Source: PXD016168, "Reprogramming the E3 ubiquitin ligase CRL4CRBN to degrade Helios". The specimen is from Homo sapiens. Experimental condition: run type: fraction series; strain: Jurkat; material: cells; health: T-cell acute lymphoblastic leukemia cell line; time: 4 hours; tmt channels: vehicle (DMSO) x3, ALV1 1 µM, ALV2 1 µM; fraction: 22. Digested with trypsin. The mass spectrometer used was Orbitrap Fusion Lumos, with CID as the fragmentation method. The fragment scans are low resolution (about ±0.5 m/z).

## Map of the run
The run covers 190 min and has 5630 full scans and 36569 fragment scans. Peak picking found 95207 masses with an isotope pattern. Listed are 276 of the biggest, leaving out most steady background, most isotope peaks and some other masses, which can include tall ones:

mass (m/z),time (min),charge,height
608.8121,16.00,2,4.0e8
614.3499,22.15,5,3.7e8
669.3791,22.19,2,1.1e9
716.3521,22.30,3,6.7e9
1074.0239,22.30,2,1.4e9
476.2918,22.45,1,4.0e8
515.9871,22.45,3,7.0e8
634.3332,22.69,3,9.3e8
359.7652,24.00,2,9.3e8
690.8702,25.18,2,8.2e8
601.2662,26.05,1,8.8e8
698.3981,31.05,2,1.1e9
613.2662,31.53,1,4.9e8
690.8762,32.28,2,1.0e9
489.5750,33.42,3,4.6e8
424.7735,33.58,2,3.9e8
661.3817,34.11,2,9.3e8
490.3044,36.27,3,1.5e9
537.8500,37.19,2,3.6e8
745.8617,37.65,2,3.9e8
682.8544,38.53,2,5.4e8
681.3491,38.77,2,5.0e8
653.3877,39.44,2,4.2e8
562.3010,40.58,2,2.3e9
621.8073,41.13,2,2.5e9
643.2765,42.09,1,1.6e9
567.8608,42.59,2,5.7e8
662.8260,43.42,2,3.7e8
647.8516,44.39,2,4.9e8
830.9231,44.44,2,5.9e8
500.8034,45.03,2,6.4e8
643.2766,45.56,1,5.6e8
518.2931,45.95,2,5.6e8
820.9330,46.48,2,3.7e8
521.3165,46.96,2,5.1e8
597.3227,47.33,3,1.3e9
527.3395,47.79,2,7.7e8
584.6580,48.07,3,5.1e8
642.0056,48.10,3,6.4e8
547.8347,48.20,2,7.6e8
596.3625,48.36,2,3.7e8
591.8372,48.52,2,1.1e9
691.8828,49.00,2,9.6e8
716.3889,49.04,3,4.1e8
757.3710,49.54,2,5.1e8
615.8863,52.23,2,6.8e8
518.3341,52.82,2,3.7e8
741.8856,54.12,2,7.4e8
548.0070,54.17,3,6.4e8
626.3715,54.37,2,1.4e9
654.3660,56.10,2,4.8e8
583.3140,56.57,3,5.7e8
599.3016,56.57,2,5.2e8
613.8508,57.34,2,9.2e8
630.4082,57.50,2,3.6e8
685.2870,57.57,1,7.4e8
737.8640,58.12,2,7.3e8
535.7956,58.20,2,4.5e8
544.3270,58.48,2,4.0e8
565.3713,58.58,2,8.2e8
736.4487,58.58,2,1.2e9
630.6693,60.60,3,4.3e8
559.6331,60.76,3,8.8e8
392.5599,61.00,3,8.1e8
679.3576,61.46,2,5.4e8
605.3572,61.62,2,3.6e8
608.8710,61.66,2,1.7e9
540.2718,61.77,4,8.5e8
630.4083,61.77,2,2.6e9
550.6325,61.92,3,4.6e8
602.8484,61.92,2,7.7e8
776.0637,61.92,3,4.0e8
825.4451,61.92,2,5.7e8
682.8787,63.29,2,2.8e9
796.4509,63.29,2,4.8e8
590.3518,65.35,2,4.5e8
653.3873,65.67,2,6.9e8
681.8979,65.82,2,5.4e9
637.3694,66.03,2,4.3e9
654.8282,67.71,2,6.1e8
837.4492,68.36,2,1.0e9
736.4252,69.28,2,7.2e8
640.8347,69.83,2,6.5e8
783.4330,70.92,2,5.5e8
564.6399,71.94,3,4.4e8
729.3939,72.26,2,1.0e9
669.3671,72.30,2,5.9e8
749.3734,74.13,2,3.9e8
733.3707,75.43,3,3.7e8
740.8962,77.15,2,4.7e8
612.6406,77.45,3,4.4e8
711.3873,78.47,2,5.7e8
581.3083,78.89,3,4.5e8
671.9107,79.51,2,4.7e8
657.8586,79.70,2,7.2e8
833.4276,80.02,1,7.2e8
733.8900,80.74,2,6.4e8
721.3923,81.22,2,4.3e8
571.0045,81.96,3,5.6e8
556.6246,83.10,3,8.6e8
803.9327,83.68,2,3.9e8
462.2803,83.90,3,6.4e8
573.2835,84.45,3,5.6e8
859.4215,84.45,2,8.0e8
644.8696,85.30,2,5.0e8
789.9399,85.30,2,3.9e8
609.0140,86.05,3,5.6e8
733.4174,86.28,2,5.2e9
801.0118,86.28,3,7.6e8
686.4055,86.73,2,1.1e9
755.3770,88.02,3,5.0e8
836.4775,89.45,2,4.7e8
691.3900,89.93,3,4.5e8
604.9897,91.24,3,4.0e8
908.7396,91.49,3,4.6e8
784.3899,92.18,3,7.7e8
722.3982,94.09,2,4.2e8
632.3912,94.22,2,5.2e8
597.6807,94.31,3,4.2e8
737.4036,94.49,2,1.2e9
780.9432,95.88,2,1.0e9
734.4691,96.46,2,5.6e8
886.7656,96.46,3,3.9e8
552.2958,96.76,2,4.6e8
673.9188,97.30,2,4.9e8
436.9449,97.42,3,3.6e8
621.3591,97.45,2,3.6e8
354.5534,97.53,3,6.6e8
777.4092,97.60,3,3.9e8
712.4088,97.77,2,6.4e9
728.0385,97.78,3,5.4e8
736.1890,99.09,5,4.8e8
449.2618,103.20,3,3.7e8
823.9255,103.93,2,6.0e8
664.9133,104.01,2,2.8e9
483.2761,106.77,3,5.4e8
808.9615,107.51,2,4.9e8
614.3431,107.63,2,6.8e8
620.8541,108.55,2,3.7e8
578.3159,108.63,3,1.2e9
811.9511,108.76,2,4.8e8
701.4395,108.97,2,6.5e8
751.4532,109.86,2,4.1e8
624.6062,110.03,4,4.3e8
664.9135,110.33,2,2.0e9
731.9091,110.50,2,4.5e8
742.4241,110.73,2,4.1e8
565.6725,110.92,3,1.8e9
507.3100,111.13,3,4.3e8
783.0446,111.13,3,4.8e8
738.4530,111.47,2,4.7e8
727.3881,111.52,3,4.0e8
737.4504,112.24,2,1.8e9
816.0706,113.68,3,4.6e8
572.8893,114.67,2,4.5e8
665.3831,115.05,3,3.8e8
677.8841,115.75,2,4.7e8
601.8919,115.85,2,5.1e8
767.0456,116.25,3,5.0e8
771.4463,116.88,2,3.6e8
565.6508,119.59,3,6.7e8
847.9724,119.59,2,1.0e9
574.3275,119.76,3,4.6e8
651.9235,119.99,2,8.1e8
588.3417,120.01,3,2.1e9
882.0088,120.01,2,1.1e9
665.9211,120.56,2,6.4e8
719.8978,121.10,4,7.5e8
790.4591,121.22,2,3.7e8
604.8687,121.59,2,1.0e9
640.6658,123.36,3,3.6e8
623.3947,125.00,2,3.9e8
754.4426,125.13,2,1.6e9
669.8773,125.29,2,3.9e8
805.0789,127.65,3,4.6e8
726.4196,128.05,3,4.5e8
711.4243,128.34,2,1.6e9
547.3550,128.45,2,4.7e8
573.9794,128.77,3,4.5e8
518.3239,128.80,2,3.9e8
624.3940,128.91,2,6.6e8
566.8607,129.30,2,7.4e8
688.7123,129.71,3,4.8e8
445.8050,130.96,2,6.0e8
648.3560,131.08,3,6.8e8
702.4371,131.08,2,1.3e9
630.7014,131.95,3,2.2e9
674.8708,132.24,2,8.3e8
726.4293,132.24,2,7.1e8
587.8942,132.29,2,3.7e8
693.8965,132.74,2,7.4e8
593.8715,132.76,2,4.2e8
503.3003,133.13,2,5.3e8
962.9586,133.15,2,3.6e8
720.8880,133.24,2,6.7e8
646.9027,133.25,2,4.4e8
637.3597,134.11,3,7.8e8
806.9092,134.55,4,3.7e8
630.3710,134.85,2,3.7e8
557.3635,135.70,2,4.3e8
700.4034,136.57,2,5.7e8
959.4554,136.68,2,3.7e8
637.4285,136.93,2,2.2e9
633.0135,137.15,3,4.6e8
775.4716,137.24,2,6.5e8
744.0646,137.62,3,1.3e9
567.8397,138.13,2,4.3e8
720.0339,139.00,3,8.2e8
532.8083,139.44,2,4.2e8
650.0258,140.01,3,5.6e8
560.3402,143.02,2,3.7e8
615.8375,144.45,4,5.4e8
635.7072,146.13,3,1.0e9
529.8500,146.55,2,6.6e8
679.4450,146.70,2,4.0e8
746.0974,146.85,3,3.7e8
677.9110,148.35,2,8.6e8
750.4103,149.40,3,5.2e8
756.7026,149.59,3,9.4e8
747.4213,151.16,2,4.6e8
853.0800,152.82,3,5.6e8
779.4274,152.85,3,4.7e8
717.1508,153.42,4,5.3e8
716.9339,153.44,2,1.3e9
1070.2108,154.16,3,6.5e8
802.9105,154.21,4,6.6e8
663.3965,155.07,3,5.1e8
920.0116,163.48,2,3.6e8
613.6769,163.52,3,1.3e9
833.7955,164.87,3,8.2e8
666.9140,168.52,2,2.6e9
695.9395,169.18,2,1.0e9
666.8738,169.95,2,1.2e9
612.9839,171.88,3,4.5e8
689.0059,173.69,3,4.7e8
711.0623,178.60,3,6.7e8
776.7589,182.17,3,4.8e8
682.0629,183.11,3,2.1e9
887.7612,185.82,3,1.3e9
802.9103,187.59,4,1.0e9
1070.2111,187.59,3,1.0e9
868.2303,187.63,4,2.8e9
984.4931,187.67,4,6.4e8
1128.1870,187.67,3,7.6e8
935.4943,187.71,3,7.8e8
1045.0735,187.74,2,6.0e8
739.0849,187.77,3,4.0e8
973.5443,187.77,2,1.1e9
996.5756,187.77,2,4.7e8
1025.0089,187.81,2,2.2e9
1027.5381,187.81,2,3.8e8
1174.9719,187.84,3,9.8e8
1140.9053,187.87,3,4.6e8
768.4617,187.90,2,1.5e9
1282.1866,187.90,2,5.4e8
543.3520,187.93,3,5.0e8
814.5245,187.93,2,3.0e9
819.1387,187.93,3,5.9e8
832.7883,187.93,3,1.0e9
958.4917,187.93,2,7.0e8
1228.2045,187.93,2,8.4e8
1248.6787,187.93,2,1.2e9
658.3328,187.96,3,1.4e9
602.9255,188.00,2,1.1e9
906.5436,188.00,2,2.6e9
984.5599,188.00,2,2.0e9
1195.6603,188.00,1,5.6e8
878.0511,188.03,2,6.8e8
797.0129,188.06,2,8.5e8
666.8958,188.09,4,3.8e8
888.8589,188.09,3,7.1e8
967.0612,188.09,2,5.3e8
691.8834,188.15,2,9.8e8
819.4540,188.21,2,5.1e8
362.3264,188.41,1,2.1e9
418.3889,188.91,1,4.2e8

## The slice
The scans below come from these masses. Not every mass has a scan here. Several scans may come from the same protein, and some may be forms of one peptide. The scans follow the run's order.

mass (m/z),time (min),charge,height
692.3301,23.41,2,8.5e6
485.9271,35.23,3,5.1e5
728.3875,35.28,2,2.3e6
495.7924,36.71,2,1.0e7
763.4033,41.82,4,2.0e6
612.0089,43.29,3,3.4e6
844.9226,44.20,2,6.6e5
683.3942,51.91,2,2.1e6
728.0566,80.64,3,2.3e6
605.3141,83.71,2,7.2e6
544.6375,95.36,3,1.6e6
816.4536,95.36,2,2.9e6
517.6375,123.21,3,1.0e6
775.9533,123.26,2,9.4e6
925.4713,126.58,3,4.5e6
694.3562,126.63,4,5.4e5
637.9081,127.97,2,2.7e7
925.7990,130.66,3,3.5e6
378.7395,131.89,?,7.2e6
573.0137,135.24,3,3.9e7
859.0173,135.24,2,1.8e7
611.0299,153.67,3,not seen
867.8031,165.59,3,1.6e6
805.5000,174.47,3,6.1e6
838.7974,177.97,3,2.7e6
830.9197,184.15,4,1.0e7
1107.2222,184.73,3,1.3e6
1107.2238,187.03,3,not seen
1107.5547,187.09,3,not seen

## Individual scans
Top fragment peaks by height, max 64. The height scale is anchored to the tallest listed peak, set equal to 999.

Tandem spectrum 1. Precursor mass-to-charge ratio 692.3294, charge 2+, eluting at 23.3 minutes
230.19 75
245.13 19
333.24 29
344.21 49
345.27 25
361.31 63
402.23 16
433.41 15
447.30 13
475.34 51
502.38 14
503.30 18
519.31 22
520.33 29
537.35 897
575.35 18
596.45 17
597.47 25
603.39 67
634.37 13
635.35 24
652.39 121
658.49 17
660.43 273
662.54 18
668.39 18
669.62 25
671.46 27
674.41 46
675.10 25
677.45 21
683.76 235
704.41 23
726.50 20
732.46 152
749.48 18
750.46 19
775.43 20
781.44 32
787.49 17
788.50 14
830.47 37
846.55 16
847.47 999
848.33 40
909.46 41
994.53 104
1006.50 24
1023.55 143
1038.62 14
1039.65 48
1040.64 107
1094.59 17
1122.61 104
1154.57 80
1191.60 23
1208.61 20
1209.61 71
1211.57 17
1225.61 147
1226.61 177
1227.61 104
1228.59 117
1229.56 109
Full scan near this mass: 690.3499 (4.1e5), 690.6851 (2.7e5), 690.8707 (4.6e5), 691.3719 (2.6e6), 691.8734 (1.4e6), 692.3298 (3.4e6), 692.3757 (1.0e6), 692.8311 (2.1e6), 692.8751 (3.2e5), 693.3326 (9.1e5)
Peak assignments: 537.35: y4, 652.39: y5, 781.44: y6, 909.46: y7, 1023.55: y8, 361.31: b1, 475.34: b2, 603.39: b3, 732.46: b4, 847.47: b5, 994.53: b6, 1122.61: b7, 1209.61: b8, 519.31: y4-H2O, 520.33: y4-NH3, 635.35: y5-NH3, 1006.50: y8-NH3, 830.47: b5-NH3, 1191.60: b8-H2O, 333.24: a1, 704.41: a4, 848.33: b5 isotope
Sequences that fit:
  (tmt)-MNQEDFQSR	firm, 99%

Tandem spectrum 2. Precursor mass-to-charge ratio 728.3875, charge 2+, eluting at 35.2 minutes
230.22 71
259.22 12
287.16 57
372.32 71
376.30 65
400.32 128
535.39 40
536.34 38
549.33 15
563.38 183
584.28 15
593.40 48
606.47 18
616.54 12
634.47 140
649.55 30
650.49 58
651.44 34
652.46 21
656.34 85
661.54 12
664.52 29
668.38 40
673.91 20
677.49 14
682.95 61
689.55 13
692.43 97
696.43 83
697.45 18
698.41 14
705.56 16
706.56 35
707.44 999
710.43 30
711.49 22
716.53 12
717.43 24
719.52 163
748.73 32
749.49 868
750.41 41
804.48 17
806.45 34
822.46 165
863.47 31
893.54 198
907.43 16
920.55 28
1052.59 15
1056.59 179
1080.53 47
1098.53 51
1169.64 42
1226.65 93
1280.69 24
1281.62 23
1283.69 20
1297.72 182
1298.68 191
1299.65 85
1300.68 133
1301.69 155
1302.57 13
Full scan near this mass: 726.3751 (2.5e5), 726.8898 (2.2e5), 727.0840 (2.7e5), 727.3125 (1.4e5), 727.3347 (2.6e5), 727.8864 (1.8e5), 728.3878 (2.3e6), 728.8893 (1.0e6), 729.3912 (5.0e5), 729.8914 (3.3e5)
Peak assignments: 376.30: y1, 536.34: y2, 593.40: y3, 650.49: y4, 707.44: y5, 822.46: y6, 893.54: y7, 1056.59: y8, 1169.64: y9, 287.16: b1, 400.32: b2, 563.38: b3, 634.47: b4, 749.49: b5, 806.45: b6, 863.47: b7, 920.55: b8, 1080.53: b9, 804.48: y6-H2O, 259.22: a1, 372.32: a2, 535.39: a3, 719.52: parent-H2O 2+, 750.41: b5 isotope
Sequences that fit:
  (tmt)-GLYADGGGC(cam)K(tmt)	firm, 99%

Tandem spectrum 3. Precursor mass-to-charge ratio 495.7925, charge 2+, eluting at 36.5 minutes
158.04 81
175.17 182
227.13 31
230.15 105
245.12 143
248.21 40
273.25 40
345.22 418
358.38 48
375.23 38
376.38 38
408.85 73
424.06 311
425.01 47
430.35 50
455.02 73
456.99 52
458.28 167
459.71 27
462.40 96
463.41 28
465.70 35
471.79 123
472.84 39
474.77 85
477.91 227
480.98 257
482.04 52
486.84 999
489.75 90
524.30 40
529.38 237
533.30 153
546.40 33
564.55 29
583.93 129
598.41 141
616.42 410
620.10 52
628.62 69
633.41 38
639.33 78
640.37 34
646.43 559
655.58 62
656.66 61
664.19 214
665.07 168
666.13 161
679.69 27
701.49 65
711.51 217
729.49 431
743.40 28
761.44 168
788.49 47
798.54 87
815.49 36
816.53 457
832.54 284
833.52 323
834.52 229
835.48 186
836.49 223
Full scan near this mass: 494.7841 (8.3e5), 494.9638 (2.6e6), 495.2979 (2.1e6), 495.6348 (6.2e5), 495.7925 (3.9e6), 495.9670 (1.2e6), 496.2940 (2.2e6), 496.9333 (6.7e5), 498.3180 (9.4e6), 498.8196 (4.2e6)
Peak assignments: 175.17: y1, 375.23: y3, 462.40: y4, 533.30: y5, 646.43: y6, 345.22: b1, 458.28: b2, 529.38: b3, 616.42: b4, 729.49: b5, 816.53: b6, 158.04: y1-NH3, 245.12: y2-NH3, 598.41: b4-H2O, 711.51: b5-H2O, 798.54: b6-H2O, 430.35: a2, 701.49: a5, 788.49: a6, 486.84: parent-H2O 2+, 463.41: y4 isotope
Sequences that fit:
  (tmt)-DLASLSR	firm, 98%

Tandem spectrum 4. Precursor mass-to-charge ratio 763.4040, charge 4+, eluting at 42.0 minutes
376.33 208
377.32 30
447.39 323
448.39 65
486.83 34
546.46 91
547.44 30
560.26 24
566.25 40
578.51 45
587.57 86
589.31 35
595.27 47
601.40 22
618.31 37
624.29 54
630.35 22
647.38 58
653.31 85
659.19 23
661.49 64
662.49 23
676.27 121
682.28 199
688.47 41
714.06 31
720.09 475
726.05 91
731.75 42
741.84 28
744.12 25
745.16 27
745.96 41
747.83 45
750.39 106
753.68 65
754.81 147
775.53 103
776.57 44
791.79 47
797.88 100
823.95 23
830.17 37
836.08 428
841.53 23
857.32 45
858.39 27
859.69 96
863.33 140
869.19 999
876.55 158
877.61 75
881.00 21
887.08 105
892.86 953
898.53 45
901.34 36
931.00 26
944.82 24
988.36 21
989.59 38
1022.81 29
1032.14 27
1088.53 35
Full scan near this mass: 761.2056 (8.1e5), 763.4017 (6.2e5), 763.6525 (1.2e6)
Peak assignments: 376.33: y1, 447.39: y2, 546.46: y3, 661.49: y4, 775.53: y5, 876.55: y6, 989.59: y7, 587.57: b10 2+, 720.09: b13 2+, 726.05: b21 3+, 836.08: b24 3+, 869.19: b25 3+, 892.86: b26 3+, 377.32: y1 isotope, 448.39: y2 isotope, 547.44: y3 isotope, 662.49: y4 isotope, 776.57: y5 isotope, 877.61: y6 isotope
Sequences that fit:
  (tmt)-GVHIHQAGGSPPASSTSSSSLTNDVAK(tmt)	firm, 99%

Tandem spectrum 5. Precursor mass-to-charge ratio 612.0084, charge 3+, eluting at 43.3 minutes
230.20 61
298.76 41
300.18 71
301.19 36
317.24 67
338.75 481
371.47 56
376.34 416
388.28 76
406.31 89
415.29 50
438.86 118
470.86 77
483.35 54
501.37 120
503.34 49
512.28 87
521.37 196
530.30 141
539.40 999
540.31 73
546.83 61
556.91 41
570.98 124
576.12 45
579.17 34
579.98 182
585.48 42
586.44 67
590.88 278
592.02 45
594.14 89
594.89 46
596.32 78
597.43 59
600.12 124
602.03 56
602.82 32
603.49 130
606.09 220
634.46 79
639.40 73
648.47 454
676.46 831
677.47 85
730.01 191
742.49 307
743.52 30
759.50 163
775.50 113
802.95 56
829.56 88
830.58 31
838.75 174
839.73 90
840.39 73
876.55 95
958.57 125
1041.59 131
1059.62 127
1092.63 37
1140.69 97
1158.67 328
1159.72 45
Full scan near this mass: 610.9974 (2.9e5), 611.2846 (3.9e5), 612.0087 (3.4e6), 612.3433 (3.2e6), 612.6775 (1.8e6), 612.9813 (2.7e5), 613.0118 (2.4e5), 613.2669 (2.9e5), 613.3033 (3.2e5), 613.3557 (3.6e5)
Peak assignments: 376.34: y1, 539.40: y2, 676.46: y3, 338.75: y3 2+, 775.50: y4, 388.28: y4 2+, 876.55: y5, 438.86: y5 2+, 503.34: y6 2+, 1092.63: y7, 546.83: y7 2+, 759.50: y11 2+, 317.24: b1, 501.37: b3, 742.49: b5, 829.56: b6, 415.29: b6 2+, 958.57: b7, 1059.62: b8, 530.30: b8 2+, 1158.67: b9, 579.98: b9 2+, 648.47: b10 2+, 730.01: b11 2+, 483.35: b3-H2O, 596.32: b4-H2O, 406.31: b6-H2O 2+, 470.86: b7-H2O 2+, 1041.59: b8-H2O, 1140.69: b9-H2O, 570.98: b9-H2O 2+, 639.40: b10-H2O 2+, 586.44: a4, 521.37: y2-H2O or b8-H2O 2+, 606.09: parent-H2O 3+, 540.31: y2 isotope, 677.47: y3 isotope, 743.52: b5 isotope, 830.58: b6 isotope, 1159.72: b9 isotope
Sequences that fit:
  (tmt)-SPSLQSETVHYK(tmt)	firm, 99%

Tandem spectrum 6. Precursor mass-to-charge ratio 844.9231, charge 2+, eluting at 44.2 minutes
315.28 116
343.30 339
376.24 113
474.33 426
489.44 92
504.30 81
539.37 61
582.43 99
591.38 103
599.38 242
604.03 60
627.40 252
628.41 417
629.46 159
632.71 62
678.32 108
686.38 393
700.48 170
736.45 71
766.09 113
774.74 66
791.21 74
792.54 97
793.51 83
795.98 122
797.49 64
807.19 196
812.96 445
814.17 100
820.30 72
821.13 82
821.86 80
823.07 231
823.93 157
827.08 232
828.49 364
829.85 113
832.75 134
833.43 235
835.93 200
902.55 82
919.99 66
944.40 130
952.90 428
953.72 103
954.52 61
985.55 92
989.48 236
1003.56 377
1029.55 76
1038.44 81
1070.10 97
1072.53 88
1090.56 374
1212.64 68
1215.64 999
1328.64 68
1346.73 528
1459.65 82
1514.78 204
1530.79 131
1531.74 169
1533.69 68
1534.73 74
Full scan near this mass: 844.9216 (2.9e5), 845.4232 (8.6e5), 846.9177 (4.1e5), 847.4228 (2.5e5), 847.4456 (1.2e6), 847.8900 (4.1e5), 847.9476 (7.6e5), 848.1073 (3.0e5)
Peak assignments: 599.38: y5, 686.38: y6, 902.55: y8, 989.48: y9, 1215.64: y11, 1346.73: y12, 343.30: b1, 474.33: b2, 700.48: b4, 1003.56: b7, 1090.56: b8, 1514.78: b12, 582.43: y5-NH3, 797.49: y7-H2O, 1328.64: y12-H2O, 985.55: b7-H2O, 1072.53: b8-H2O, 315.28: a1, 835.93: parent-H2O 2+
Sequences that fit:
  (tmt)-IMPESSESPPTER	firm, 99%

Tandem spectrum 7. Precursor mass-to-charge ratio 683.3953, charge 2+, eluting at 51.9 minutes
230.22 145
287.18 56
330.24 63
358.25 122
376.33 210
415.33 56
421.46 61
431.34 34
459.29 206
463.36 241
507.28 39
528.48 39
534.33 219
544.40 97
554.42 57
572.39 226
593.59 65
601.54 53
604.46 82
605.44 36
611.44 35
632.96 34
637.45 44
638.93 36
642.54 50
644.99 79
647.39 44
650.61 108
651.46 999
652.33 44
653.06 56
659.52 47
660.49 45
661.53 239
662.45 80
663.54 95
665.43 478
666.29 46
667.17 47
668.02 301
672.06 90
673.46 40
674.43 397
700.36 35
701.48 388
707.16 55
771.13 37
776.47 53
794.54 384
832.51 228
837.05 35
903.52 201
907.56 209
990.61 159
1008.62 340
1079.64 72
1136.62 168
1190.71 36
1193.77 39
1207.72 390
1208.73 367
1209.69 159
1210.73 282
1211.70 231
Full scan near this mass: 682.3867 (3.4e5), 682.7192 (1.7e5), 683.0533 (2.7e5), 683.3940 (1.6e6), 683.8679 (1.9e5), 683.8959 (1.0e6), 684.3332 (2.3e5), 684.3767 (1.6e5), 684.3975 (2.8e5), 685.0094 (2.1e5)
Peak assignments: 376.33: y1, 463.36: y2, 534.33: y3, 665.43: y4, 794.54: y5, 907.56: y6, 1008.62: y7, 1079.64: y8, 287.18: b1, 358.25: b2, 459.29: b3, 572.39: b4, 701.48: b5, 832.51: b6, 903.52: b7, 647.39: y4-H2O, 776.47: y5-H2O, 554.42: b4-H2O, 330.24: a2, 431.34: a3, 544.40: a4, 673.46: a5, 990.61: b8 or y7-H2O, 674.43: parent-H2O 2+, 666.29: y4 isotope
Sequences that fit:
  (tmt)-GATIEMASK(tmt)	firm, 99%

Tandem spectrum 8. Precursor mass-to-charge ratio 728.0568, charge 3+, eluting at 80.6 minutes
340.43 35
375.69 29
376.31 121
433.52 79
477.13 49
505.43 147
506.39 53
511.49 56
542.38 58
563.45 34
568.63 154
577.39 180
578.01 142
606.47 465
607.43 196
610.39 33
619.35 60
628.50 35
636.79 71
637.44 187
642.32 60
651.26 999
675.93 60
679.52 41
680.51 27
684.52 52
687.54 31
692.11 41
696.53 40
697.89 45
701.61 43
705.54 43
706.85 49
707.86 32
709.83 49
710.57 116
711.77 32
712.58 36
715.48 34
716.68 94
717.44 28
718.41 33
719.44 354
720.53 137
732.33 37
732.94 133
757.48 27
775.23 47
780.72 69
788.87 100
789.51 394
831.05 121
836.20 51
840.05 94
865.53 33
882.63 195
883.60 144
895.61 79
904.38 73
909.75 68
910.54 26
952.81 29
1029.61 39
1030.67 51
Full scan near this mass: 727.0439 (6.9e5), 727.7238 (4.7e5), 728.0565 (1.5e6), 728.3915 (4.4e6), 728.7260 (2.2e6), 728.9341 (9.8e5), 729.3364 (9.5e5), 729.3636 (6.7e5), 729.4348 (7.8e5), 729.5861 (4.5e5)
Peak assignments: 376.31: y1, 505.43: y2, 606.47: y3, 719.44: y4, 882.63: y5, 1029.61: y6, 542.38: b3, 679.52: b4, 577.39: b9 2+, 651.26: b10 2+, 788.87: b12 2+, 568.63: b9-H2O 2+, 506.39: y2 isotope, 607.43: y3 isotope, 720.53: y4 isotope
Sequences that fit:
  (tmt)-ALQHADSSNFYITEK(tmt)	firm, 99%

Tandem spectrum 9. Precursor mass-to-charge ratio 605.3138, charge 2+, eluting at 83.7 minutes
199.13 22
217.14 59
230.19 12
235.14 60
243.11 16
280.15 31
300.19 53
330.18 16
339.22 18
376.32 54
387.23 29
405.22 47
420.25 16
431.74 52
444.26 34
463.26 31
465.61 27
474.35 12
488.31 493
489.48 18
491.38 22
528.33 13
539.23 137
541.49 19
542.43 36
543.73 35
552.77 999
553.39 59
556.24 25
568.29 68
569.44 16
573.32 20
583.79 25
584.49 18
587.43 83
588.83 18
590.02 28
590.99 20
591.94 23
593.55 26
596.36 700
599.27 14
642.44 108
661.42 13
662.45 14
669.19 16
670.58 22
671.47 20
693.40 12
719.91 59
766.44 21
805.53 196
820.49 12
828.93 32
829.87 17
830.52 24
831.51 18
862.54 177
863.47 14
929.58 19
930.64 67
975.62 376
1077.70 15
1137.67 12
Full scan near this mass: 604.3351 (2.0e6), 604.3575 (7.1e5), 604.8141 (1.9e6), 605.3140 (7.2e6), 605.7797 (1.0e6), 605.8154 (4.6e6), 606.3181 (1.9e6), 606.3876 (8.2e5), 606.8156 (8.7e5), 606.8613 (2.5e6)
Peak assignments: 235.14: y2, 405.22: y4, 568.29: y5, 766.44: y7, 444.26: b2, 642.44: b4, 805.53: b5, 862.54: b6, 975.62: b7, 217.14: y2-H2O, 387.23: y4-H2O, 596.36: parent-H2O 2+, 569.44: y5 isotope
Sequences that fit:
  (tmt)-VDPTYGLES	firm, 99%

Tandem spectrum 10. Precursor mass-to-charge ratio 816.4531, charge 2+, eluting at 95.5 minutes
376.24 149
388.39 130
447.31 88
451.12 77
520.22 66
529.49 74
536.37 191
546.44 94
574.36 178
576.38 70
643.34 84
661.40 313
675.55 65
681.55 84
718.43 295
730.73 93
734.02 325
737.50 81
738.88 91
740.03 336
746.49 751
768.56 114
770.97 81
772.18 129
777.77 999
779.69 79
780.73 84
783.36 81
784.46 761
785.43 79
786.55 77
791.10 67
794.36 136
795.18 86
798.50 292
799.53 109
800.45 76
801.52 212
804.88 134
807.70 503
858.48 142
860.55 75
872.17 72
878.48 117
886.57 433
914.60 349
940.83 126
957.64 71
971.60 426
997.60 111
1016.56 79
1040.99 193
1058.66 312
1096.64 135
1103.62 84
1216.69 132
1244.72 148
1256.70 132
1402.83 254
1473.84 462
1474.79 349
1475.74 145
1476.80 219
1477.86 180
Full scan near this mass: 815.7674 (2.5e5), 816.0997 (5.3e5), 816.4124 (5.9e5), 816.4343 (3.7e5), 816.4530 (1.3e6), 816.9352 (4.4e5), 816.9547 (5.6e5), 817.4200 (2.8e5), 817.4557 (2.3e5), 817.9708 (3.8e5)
Peak assignments: 376.24: y1, 536.37: y2, 746.49: y4, 914.60: y6, 971.60: y7, 1058.66: y8, 1244.72: y9, 388.39: b2, 574.36: b3, 661.40: b4, 718.43: b5, 886.57: b7, 1096.64: b9, 1256.70: b10, 643.34: b4-H2O, 546.44: a3, 858.48: a7, 807.70: parent-H2O 2+
Sequences that fit:
  (tmt)-GTWSGPAPLC(cam)K(tmt)	firm, 99%

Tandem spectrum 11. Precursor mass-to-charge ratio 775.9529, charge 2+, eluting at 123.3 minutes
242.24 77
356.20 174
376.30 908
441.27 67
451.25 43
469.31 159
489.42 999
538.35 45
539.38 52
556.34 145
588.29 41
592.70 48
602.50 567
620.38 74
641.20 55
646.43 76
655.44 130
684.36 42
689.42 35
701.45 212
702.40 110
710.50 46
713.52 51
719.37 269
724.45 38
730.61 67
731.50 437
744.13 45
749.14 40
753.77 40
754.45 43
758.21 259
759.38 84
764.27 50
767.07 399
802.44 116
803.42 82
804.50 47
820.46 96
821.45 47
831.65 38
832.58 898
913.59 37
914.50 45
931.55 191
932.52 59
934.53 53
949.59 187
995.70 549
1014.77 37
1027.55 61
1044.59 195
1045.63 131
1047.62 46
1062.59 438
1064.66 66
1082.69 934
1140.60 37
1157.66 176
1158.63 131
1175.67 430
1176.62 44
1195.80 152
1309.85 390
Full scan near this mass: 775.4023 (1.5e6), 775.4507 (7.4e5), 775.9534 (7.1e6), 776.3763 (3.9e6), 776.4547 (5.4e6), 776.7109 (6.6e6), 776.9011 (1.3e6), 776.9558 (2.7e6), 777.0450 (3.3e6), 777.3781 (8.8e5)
Peak assignments: 376.30: y1, 489.42: y2, 602.50: y3, 731.50: y4, 832.58: y5, 995.70: y6, 1082.69: y7, 1195.80: y8, 1309.85: y9, 655.44: y9 2+, 242.24: b2, 356.20: b3, 469.31: b4, 556.34: b5, 719.37: b6, 820.46: b7, 949.59: b8, 1062.59: b9, 1175.67: b10, 713.52: y4-H2O, 1064.66: y7-H2O, 646.43: y9-H2O 2+, 710.50: y10-H2O 2+, 451.25: b4-H2O, 538.35: b5-H2O, 539.38: b5-NH3, 701.45: b6-H2O, 802.44: b7-H2O, 931.55: b8-H2O, 1044.59: b9-H2O, 1157.66: b10-H2O, 441.27: a4, 767.07: parent-H2O 2+, 821.45: b7 isotope, 1045.63: b9-H2O isotope, 1176.62: b10 isotope
Sequences that fit:
  LQNLSYTEILK(tmt)	firm, 99%

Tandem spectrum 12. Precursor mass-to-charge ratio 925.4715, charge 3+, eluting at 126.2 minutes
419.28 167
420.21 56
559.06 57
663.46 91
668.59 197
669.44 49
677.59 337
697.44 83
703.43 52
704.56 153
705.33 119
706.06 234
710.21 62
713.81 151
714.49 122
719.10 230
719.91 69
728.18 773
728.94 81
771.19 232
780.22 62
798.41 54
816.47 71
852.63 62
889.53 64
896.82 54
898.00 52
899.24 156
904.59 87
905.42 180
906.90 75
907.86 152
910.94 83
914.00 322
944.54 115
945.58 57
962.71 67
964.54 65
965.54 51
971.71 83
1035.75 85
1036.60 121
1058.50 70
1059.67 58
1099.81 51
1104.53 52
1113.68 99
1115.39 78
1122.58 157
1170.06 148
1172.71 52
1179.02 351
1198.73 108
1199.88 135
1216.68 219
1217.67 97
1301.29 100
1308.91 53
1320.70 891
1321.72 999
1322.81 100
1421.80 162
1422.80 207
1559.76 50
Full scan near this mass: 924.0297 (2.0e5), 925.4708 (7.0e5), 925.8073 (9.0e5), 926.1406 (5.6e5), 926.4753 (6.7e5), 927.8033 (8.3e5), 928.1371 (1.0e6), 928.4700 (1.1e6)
Peak assignments: 419.28: y3, 704.56: y6, 964.54: y8, 1320.70: y12, 1421.80: y13, 780.22: y14 2+, 703.43: b5, 944.54: b7, 1058.50: b8, 1216.68: b10, 677.59: b11 2+, 728.18: b12 2+, 971.71: b17 2+, 1179.02: b21 2+, 1199.88: y23-H2O 2+, 798.41: b6-H2O, 1198.73: b10-H2O, 719.10: b12-H2O 2+, 962.71: b17-H2O 2+, 1035.75: y9 or b18 2+, 420.21: y3 isotope, 945.58: b7 isotope, 1059.67: b8 isotope, 1217.67: b10 isotope
Sequences that fit:
  (tmt)-ESIGSLQNGTHTPSTAMETAIPFR	firm, 98%

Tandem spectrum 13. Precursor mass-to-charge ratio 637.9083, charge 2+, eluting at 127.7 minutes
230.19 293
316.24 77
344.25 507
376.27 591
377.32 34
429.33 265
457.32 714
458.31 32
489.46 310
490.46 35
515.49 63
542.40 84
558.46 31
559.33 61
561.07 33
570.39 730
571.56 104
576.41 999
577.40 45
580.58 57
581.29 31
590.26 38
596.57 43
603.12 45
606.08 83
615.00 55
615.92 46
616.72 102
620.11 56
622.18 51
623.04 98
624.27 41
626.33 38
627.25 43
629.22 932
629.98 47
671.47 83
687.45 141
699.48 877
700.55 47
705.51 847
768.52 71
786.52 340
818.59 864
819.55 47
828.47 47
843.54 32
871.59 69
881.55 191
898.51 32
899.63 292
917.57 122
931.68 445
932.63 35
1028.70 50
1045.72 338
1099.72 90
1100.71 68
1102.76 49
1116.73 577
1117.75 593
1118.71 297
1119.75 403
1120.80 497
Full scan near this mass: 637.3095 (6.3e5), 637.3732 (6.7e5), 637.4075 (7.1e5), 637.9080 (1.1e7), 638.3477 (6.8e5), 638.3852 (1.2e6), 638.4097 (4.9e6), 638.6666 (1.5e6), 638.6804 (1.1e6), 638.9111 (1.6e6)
Peak assignments: 376.27: y1, 489.46: y2, 576.41: y3, 705.51: y4, 818.59: y5, 931.68: y6, 344.25: b1, 457.32: b2, 570.39: b3, 699.48: b4, 786.52: b5, 899.63: b6, 558.46: y3-H2O, 559.33: y3-NH3, 687.45: y4-H2O, 768.52: b5-H2O, 881.55: b6-H2O, 316.24: a1, 429.33: a2, 542.40: a3, 671.47: a4, 871.59: a6, 629.22: parent-H2O 2+, 377.32: y1 isotope, 458.31: b2 isotope, 490.46: y2 isotope, 571.56: b3 isotope, 577.40: y3 isotope, 700.55: b4 isotope, 819.55: y5 isotope, 932.63: y6 isotope
Sequences that fit:
  (tmt)-NLLESLK(tmt)	firm, 99%

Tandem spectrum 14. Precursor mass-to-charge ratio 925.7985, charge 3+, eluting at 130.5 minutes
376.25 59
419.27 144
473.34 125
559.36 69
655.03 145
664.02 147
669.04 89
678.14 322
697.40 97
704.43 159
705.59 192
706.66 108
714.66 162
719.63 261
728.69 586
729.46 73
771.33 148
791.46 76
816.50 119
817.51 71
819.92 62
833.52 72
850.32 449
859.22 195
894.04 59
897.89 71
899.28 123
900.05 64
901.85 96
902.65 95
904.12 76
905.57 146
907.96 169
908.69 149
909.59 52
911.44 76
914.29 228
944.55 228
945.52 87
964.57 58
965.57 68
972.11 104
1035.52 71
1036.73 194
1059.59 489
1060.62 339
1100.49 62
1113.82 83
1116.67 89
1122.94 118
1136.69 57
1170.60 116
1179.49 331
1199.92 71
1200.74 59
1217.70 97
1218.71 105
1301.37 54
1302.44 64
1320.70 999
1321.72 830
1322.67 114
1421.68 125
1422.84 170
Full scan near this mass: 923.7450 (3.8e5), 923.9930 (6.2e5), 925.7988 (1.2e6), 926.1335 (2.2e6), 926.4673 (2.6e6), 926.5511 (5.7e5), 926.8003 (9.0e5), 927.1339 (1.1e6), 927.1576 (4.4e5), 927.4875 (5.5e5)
Relative to scan 12, this peptide measures about 0.98 Da heavier. The peaks in common include that scan's b7, b17 2+, b21 2+, y3, y6, y8, y12 and y13.
Peak assignments: 419.27: y3, 704.43: y6, 833.52: y7, 964.57: y8, 1035.52: y9, 1136.69: y10, 1320.70: y12, 1421.68: y13, 859.22: y16 2+, 559.36: b3, 816.50: b6, 944.55: b7, 1059.59: b8, 1116.67: b9, 1217.70: b10, 678.14: b11 2+, 728.69: b12 2+, 972.11: b17 2+, 1036.73: b18 2+, 1122.94: b20 2+, 1179.49: b21 2+, 1301.37: b23 2+, 719.63: b12-H2O 2+, 1218.71: b22-H2O 2+, 817.51: b6 isotope, 945.52: b7 isotope, 1060.62: b8 isotope, 1321.72: y12 isotope
Sequences that fit:
  (tmt)-ESIGSLQN(deam)GTHTPSTAMETAIPFR	good, 90%
  (tmt)-ESIGSLQ(deam)NGTHTPSTAMETAIPFR	speculative, 5%
The fragments leave the site open.

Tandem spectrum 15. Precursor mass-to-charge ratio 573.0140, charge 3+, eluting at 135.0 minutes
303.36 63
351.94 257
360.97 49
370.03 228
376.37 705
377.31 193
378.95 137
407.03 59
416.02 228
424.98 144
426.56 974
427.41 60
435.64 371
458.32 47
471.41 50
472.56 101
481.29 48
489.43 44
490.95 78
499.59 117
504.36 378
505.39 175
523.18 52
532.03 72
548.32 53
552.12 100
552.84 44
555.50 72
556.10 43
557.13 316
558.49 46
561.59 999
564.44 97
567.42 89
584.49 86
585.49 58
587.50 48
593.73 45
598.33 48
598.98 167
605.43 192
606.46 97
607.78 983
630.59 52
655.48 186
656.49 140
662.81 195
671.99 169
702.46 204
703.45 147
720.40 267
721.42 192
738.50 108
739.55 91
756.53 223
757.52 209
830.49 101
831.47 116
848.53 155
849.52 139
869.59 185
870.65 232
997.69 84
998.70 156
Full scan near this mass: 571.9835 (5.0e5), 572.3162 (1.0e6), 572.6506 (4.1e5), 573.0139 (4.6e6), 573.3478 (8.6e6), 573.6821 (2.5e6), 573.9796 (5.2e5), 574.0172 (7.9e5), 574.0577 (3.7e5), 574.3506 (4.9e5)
Peak assignments: 376.37: y1, 504.36: y2, 605.43: y3, 303.36: y3 2+, 720.40: y4, 360.97: y4 2+, 848.53: y5, 424.98: y5 2+, 481.29: y6 2+, 532.03: y7 2+, 471.41: b3, 584.49: b4, 655.48: b5, 756.53: b6, 378.95: b6 2+, 869.59: b7, 435.64: b7 2+, 997.69: b8, 499.59: b8 2+, 557.13: b9 2+, 607.78: b10 2+, 587.50: y3-H2O, 702.46: y4-H2O, 830.49: y5-H2O, 831.47: y5-NH3, 558.49: y8-H2O 2+, 738.50: b6-H2O, 370.03: b6-H2O 2+, 426.56: b7-H2O 2+, 377.31: y1 isotope, 606.46: y3 isotope
Sequences that fit:
  (tmt)-AGLLATLQDTQK(tmt)	firm, 99%

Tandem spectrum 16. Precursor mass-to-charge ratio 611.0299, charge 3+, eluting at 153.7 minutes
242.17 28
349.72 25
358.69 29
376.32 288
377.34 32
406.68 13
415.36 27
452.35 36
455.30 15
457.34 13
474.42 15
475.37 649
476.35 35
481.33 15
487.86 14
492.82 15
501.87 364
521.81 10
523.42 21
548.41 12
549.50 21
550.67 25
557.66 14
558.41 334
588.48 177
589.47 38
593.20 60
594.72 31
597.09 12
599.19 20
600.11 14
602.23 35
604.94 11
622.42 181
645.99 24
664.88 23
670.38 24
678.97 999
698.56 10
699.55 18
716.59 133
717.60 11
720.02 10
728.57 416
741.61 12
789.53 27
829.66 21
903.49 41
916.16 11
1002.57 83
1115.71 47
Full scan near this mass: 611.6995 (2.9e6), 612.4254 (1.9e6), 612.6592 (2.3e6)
Peak assignments: 376.32: y1, 475.37: y2, 588.48: y3, 716.59: y4, 829.66: y5, 415.36: y5 2+, 789.53: b5, 903.49: b6, 452.35: b6 2+, 1002.57: b7, 501.87: b7 2+, 1115.71: b8, 558.41: b8 2+, 622.42: b9 2+, 678.97: b10 2+, 549.50: b8-H2O 2+, 476.35: y2 isotope, 589.47: y3 isotope, 717.60: y4 isotope
Sequences that fit:
  (tmt)-M(ox)PESVNVLQIVK(tmt)	firm, 99%

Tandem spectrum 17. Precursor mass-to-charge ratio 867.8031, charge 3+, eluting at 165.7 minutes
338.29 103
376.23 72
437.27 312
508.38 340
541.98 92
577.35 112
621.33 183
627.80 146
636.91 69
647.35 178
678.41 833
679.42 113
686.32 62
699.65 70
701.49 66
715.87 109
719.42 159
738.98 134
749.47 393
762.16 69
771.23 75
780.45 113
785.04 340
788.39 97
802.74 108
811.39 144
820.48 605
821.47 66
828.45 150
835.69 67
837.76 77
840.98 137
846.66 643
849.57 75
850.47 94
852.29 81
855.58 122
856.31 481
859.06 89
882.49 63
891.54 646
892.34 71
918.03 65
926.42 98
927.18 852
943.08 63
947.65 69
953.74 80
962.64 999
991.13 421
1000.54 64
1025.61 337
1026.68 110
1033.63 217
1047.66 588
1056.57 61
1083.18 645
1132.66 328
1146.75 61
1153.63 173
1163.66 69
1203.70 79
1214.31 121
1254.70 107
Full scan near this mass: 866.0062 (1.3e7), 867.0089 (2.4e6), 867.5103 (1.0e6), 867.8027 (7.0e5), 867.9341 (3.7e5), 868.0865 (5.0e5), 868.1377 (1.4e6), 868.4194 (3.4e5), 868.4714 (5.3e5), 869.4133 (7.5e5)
Peak assignments: 338.29: y2, 437.27: y3, 508.38: y4, 621.33: y5, 678.41: y6, 749.47: y7, 820.48: y8, 891.54: y9, 1033.63: y11, 1146.75: y12, 1203.70: y13, 855.58: b9, 926.42: b10, 1025.61: b11, 541.98: b12 2+, 1153.63: b13, 577.35: b13 2+, 1254.70: b14, 627.80: b14 2+, 785.04: b18 2+, 856.31: b20 2+, 927.18: b22 2+, 991.13: b24 2+, 1047.66: b25 2+, 1083.18: b26 2+, 1132.66: b27 2+, 1214.31: b28 2+, 636.91: y14-H2O 2+, 647.35: b15-H2O 2+, 719.42: b17-H2O 2+, 811.39: b19-H2O 2+, 882.49: b21-H2O 2+, 918.03: b22-H2O 2+, 962.64: y10 or b23 2+, 821.47: y8 isotope, 1026.68: b11 isotope
Sequences that fit:
  (tmt)-AAGGGGPGTAVGATGSGIAAAAAGLAVYR	firm, 99%

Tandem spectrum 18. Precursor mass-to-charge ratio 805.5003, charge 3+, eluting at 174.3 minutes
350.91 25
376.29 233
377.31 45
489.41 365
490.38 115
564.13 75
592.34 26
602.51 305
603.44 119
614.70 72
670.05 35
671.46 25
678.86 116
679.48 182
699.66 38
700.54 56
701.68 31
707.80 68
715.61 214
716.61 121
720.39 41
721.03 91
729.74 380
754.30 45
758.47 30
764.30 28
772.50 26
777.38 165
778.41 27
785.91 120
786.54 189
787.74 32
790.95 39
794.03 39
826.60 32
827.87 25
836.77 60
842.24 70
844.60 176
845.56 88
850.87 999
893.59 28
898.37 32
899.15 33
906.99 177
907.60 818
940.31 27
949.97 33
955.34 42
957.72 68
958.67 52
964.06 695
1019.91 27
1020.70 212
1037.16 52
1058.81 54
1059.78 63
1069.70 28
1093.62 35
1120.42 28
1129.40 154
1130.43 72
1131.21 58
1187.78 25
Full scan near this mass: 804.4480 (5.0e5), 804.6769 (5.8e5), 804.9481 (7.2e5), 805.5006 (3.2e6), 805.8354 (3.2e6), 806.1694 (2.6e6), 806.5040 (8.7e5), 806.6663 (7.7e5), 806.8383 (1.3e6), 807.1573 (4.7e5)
Peak assignments: 376.29: y1, 489.41: y2, 602.51: y3, 715.61: y4, 844.60: y5, 957.72: y6, 1058.81: y7, 1187.78: y8, 700.54: b2, 678.86: b8 2+, 729.74: b9 2+, 785.91: b10 2+, 850.87: b11 2+, 906.99: b12 2+, 964.06: b13 2+, 826.60: y5-H2O, 377.31: y1 isotope, 490.38: y2 isotope, 603.44: y3 isotope, 701.68: b2 isotope, 716.61: y4 isotope, 845.56: y5 isotope, 958.67: y6 isotope
Sequences that fit:
  (tmt)-IK(tmt)PSQNTETLELLLK(tmt)	firm, 99%

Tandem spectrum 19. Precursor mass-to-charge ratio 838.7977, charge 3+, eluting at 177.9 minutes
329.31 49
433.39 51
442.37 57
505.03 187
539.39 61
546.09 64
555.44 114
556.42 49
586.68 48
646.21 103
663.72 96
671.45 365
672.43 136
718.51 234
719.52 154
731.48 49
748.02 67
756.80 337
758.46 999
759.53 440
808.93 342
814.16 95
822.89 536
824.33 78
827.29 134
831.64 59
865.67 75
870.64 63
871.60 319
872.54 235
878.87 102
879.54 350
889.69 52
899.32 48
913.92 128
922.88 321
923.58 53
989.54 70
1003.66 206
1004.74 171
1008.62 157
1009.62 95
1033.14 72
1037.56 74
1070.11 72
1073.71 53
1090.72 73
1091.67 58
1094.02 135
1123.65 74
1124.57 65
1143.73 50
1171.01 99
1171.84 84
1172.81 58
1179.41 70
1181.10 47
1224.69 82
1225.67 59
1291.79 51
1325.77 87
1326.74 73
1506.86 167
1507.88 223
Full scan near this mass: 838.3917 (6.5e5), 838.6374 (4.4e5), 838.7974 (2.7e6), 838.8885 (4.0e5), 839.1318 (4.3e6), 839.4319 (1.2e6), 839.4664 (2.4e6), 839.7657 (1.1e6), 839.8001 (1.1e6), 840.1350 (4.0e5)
Peak assignments: 671.45: y7, 758.46: y8, 871.60: y9, 1008.62: y10, 1123.65: y11, 1224.69: y12, 1325.77: y13, 663.72: y13 2+, 756.80: y15 2+, 814.16: y16 2+, 1094.02: y21 2+, 329.31: b1, 442.37: b2, 555.44: b3, 718.51: b4, 831.64: b5, 1003.66: b7, 1090.72: b8, 646.21: b10 2+, 1506.86: b12, 822.89: b13 2+, 878.87: b14 2+, 922.88: b15 2+, 1171.01: b21 2+, 870.64: b6-H2O, 505.03: y10 2+ or y15 3+, 672.43: y7 isotope, 759.53: y8 isotope, 1009.62: y10 isotope, 1091.67: b8 isotope, 1124.57: y11 isotope, 1225.67: y12 isotope, 1326.74: y13 isotope
Sequences that fit:
  (tmt)-VLLYLGDSVTTDHISPAGSIAR	firm, 99%

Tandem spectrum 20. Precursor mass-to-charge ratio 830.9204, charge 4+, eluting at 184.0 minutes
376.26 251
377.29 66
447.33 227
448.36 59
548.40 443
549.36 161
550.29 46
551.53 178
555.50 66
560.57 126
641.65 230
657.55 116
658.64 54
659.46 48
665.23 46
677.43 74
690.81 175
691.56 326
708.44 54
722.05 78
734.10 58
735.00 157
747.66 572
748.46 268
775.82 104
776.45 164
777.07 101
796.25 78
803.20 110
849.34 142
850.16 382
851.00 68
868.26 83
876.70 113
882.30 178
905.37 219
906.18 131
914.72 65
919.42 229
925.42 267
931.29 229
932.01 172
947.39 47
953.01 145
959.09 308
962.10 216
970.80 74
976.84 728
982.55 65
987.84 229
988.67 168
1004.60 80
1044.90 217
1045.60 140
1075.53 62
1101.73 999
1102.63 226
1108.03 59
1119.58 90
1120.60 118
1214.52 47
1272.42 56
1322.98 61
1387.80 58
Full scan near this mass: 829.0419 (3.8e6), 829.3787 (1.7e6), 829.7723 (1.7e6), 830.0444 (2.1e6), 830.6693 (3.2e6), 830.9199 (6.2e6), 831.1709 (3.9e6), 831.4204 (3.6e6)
Peak assignments: 376.26: y1, 447.33: y2, 548.40: y3, 677.43: y4, 1119.58: y8, 560.57: y8 2+, 970.80: y15 2+, 555.50: b8 2+, 641.65: b10 2+, 690.81: b11 2+, 747.66: b12 2+, 775.82: b13 2+, 849.34: b14 2+, 931.29: b15 2+, 987.84: b16 2+, 1044.90: b17 2+, 1004.60: y7-H2O, 377.29: y1 isotope, 448.36: y2 isotope, 549.36: y3 isotope
Sequences that fit:
  (tmt)-HYSSGYGQGDVLGFYINLPEDTETAK(tmt) picked at isotope +1	tentative, 55%
  (tmt)-HYSSGYGQGDVLGFYIN(deam)LPEDTETAK(tmt)	speculative, 25%
  (tmt)-HYSSGYGQ(deam)GDVLGFYINLPEDTETAK(tmt)	speculative, 15%
The 1 Da shift has two readings: isotope or deamidation.

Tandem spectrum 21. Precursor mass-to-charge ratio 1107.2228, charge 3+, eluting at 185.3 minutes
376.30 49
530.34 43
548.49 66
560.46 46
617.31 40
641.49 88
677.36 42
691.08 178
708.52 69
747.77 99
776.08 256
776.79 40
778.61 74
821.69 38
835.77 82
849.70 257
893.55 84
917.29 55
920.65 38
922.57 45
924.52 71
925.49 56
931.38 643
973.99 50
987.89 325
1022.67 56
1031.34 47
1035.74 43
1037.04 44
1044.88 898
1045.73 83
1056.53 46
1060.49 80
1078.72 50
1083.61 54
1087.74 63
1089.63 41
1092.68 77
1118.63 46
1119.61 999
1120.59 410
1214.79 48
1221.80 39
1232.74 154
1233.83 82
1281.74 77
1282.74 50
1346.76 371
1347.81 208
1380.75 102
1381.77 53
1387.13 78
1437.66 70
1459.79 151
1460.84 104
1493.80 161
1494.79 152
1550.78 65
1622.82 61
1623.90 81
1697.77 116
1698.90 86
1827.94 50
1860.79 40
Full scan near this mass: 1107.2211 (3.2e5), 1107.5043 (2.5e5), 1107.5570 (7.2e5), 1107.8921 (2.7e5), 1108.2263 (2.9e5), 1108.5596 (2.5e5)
Peak assignments: 376.30: y1, 548.49: y3, 677.36: y4, 778.61: y5, 893.55: y6, 1022.67: y7, 1119.61: y8, 560.46: y8 2+, 1232.74: y9, 1346.76: y10, 1459.79: y11, 1622.82: y12, 530.34: b2, 617.31: b3, 924.52: b6, 1281.74: b10, 641.49: b10 2+, 1380.75: b11, 691.08: b11 2+, 1493.80: b12, 747.77: b12 2+, 1550.78: b13, 776.08: b13 2+, 1697.77: b14, 849.70: b14 2+, 1860.79: b15, 931.38: b15 2+, 987.89: b16 2+, 1044.88: b17 2+, 1035.74: b17-H2O 2+, 1120.59: y8 isotope, 1233.83: y9 isotope, 1282.74: b10 isotope, 1347.81: y10 isotope, 1381.77: b11 isotope, 1460.84: y11 isotope, 1494.79: b12 isotope, 1698.90: b14 isotope
Sequences that fit:
  (tmt)-HYSSGYGQGDVLGFYINLPEDTETAK(tmt)	firm, 99%

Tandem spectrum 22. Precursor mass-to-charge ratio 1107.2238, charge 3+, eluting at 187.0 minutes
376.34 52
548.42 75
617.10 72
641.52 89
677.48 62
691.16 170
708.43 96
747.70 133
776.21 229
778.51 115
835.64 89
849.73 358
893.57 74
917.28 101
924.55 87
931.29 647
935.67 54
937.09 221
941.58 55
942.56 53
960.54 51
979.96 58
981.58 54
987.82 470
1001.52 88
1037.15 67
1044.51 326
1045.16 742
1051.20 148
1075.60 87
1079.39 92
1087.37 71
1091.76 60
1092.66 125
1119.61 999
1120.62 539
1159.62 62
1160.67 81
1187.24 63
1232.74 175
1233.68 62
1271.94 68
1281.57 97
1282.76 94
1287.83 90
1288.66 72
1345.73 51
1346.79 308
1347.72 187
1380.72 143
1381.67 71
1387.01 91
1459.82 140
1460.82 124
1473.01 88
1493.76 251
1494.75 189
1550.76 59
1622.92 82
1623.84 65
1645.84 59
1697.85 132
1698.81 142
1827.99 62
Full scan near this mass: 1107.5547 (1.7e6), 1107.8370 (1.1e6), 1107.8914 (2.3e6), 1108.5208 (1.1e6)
Same precursor as scan 21, but 2 min later. Recurring here: that scan's y4, y5, y6, y8, y9, y10, y11 and y12.
Peak assignments: 376.34: y1, 548.42: y3, 677.48: y4, 778.51: y5, 893.57: y6, 1119.61: y8, 1232.74: y9, 617.10: y9 2+, 1346.79: y10, 1459.82: y11, 1622.92: y12, 924.55: b6, 981.58: b7, 1281.57: b10, 641.52: b10 2+, 1380.72: b11, 691.16: b11 2+, 1493.76: b12, 747.70: b12 2+, 1550.76: b13, 776.21: b13 2+, 1697.85: b14, 849.73: b14 2+, 931.29: b15 2+, 987.82: b16 2+, 1044.51: b17 2+, 1473.01: b25 2+, 1387.01: b23 2+ or y24-H2O 2+, 1120.62: y8 isotope, 1233.68: y9 isotope, 1282.76: b10 isotope, 1347.72: y10 isotope, 1381.67: b11 isotope, 1460.82: y11 isotope, 1494.75: b12 isotope, 1623.84: y12 isotope, 1698.81: b14 isotope
Sequences that fit:
  (tmt)-HYSSGYGQGDVLGFYINLPEDTETAK(tmt)	firm, 99%

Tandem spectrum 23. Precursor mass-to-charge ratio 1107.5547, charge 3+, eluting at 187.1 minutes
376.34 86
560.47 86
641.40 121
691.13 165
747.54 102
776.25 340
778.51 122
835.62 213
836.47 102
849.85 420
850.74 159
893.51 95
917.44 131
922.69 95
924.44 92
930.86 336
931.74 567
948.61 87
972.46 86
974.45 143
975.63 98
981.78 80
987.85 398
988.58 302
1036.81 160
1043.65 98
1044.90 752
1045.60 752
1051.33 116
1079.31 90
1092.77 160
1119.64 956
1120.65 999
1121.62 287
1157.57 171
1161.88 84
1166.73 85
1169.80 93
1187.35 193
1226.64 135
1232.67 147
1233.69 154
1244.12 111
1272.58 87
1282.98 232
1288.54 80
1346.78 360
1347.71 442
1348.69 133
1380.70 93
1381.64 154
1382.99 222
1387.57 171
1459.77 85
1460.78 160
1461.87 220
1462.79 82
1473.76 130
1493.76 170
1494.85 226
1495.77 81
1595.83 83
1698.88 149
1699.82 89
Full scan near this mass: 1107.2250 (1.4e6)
Peak assignments: 376.34: y1, 778.51: y5, 893.51: y6, 1119.64: y8, 560.47: y8 2+, 1232.67: y9, 1346.78: y10, 1459.77: y11, 924.44: b6, 981.78: b7, 1381.64: b11, 1494.85: b12, 776.25: b13 2+, 1698.88: b14, 849.85: b14 2+, 931.74: b15 2+, 987.85: b16 2+, 1044.90: b17 2+, 1161.88: y19-H2O 2+, 922.69: b15-H2O 2+, 1092.77: b18-H2O 2+ or b8-H2O, 1387.57: b23 2+ or y24-H2O 2+, 1495.77: b12 isotope, 1699.82: b14 isotope
Sequences that fit:
  (tmt)-HYSSGYGQ(deam)GDVLGFYINLPEDTETAK(tmt)	speculative, 30%
  (tmt)-HYSSGYGQGDVLGFYIN(deam)LPEDTETAK(tmt)	speculative, 25%
  (tmt)-HYSSGYGQGDVLGFYINLPEDTETAK(tmt) picked at isotope +1	speculative, 25%

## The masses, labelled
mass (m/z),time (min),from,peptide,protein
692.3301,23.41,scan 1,(tmt)-MNQEDFQSR,ELMO1
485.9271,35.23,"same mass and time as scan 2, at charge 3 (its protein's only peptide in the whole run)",(tmt)-GLYADGGGC(cam)K(tmt),ZCCHC9 (rests on one peptide)
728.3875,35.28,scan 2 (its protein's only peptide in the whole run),(tmt)-GLYADGGGC(cam)K(tmt),ZCCHC9 (rests on one peptide)
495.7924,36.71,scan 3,(tmt)-DLASLSR,ELMO1
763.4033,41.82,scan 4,(tmt)-GVHIHQAGGSPPASSTSSSSLTNDVAK(tmt),RPTOR
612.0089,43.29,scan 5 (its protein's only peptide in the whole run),(tmt)-SPSLQSETVHYK(tmt),MGRN1 (rests on one peptide)
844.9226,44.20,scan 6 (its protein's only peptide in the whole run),(tmt)-IMPESSESPPTER,SPIN2A (or a close relative) (rests on one peptide)
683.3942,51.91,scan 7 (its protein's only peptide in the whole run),(tmt)-GATIEMASK(tmt),ARHGAP12 (rests on one peptide)
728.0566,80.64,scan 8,(tmt)-ALQHADSSNFYITEK(tmt),ELMO1
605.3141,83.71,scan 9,(tmt)-VDPTYGLES,SMARCC1
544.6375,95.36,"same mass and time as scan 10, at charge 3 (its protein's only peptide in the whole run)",(tmt)-GTWSGPAPLC(cam)K(tmt),CR2 (rests on one peptide)
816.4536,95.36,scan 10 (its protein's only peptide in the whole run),(tmt)-GTWSGPAPLC(cam)K(tmt),CR2 (rests on one peptide)
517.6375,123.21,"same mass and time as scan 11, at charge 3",LQNLSYTEILK(tmt),ELMO1
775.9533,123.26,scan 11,LQNLSYTEILK(tmt),ELMO1
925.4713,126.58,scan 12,(tmt)-ESIGSLQNGTHTPSTAMETAIPFR,MTPAP
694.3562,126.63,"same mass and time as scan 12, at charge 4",(tmt)-ESIGSLQNGTHTPSTAMETAIPFR,MTPAP
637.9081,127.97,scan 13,(tmt)-NLLESLK(tmt),MTPAP
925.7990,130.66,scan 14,(tmt)-ESIGSLQN(deam)GTHTPSTAMETAIPFR (site uncertain),MTPAP
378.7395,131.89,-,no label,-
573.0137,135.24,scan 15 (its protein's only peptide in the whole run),(tmt)-AGLLATLQDTQK(tmt),BICD2 (rests on one peptide)
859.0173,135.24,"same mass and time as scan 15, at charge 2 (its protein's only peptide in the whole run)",(tmt)-AGLLATLQDTQK(tmt),BICD2 (rests on one peptide)
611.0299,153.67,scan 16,(tmt)-M(ox)PESVNVLQIVK(tmt),RPTOR
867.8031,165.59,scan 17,(tmt)-AAGGGGPGTAVGATGSGIAAAAAGLAVYR,SMARCC1
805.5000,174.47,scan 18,(tmt)-IK(tmt)PSQNTETLELLLK(tmt),MTPAP
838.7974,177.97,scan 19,(tmt)-VLLYLGDSVTTDHISPAGSIAR,IREB2
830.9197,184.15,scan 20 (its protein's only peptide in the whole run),(tmt)-HYSSGYGQGDVLGFYINLPEDTETAK(tmt) picked at isotope +1 (uncertain),ASH2L (rests on one peptide)
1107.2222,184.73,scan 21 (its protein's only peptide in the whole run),(tmt)-HYSSGYGQGDVLGFYINLPEDTETAK(tmt),ASH2L (rests on one peptide)
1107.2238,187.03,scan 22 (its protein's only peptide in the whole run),(tmt)-HYSSGYGQGDVLGFYINLPEDTETAK(tmt),ASH2L (rests on one peptide)
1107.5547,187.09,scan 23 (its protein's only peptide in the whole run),(tmt)-HYSSGYGQ(deam)GDVLGFYINLPEDTETAK(tmt) (only a guess),"ASH2L, if the peptide is right (rests on one peptide)"

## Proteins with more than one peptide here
- Scans 1, 3, 8 and 11: 4 peptides of Engulfment and cell motility protein 1 (ELMO1, Q92556). These scans cover residues 50-64, 106-112, 506-516 and 523-531 of its 727 residues.
- Scans 4 and 16: 2 peptides of Regulatory-associated protein of mTOR (RPTOR, Q8N122). These scans cover residues 868-894 and 1243-1254 of its 1335 residues.
- Scans 9 and 17: 2 peptides of SWI/SNF complex subunit SMARCC1 (SMARCC1, Q92922). These scans cover residues 4-32 and 751-759 of its 1105 residues.
- Scans 12, 13, 14 and 18: 3 peptides of Poly(A) RNA polymerase, mitochondrial (MTPAP, Q9NVV4). These scans cover residues 122-145, 428-442 and 556-562 of its 582 residues.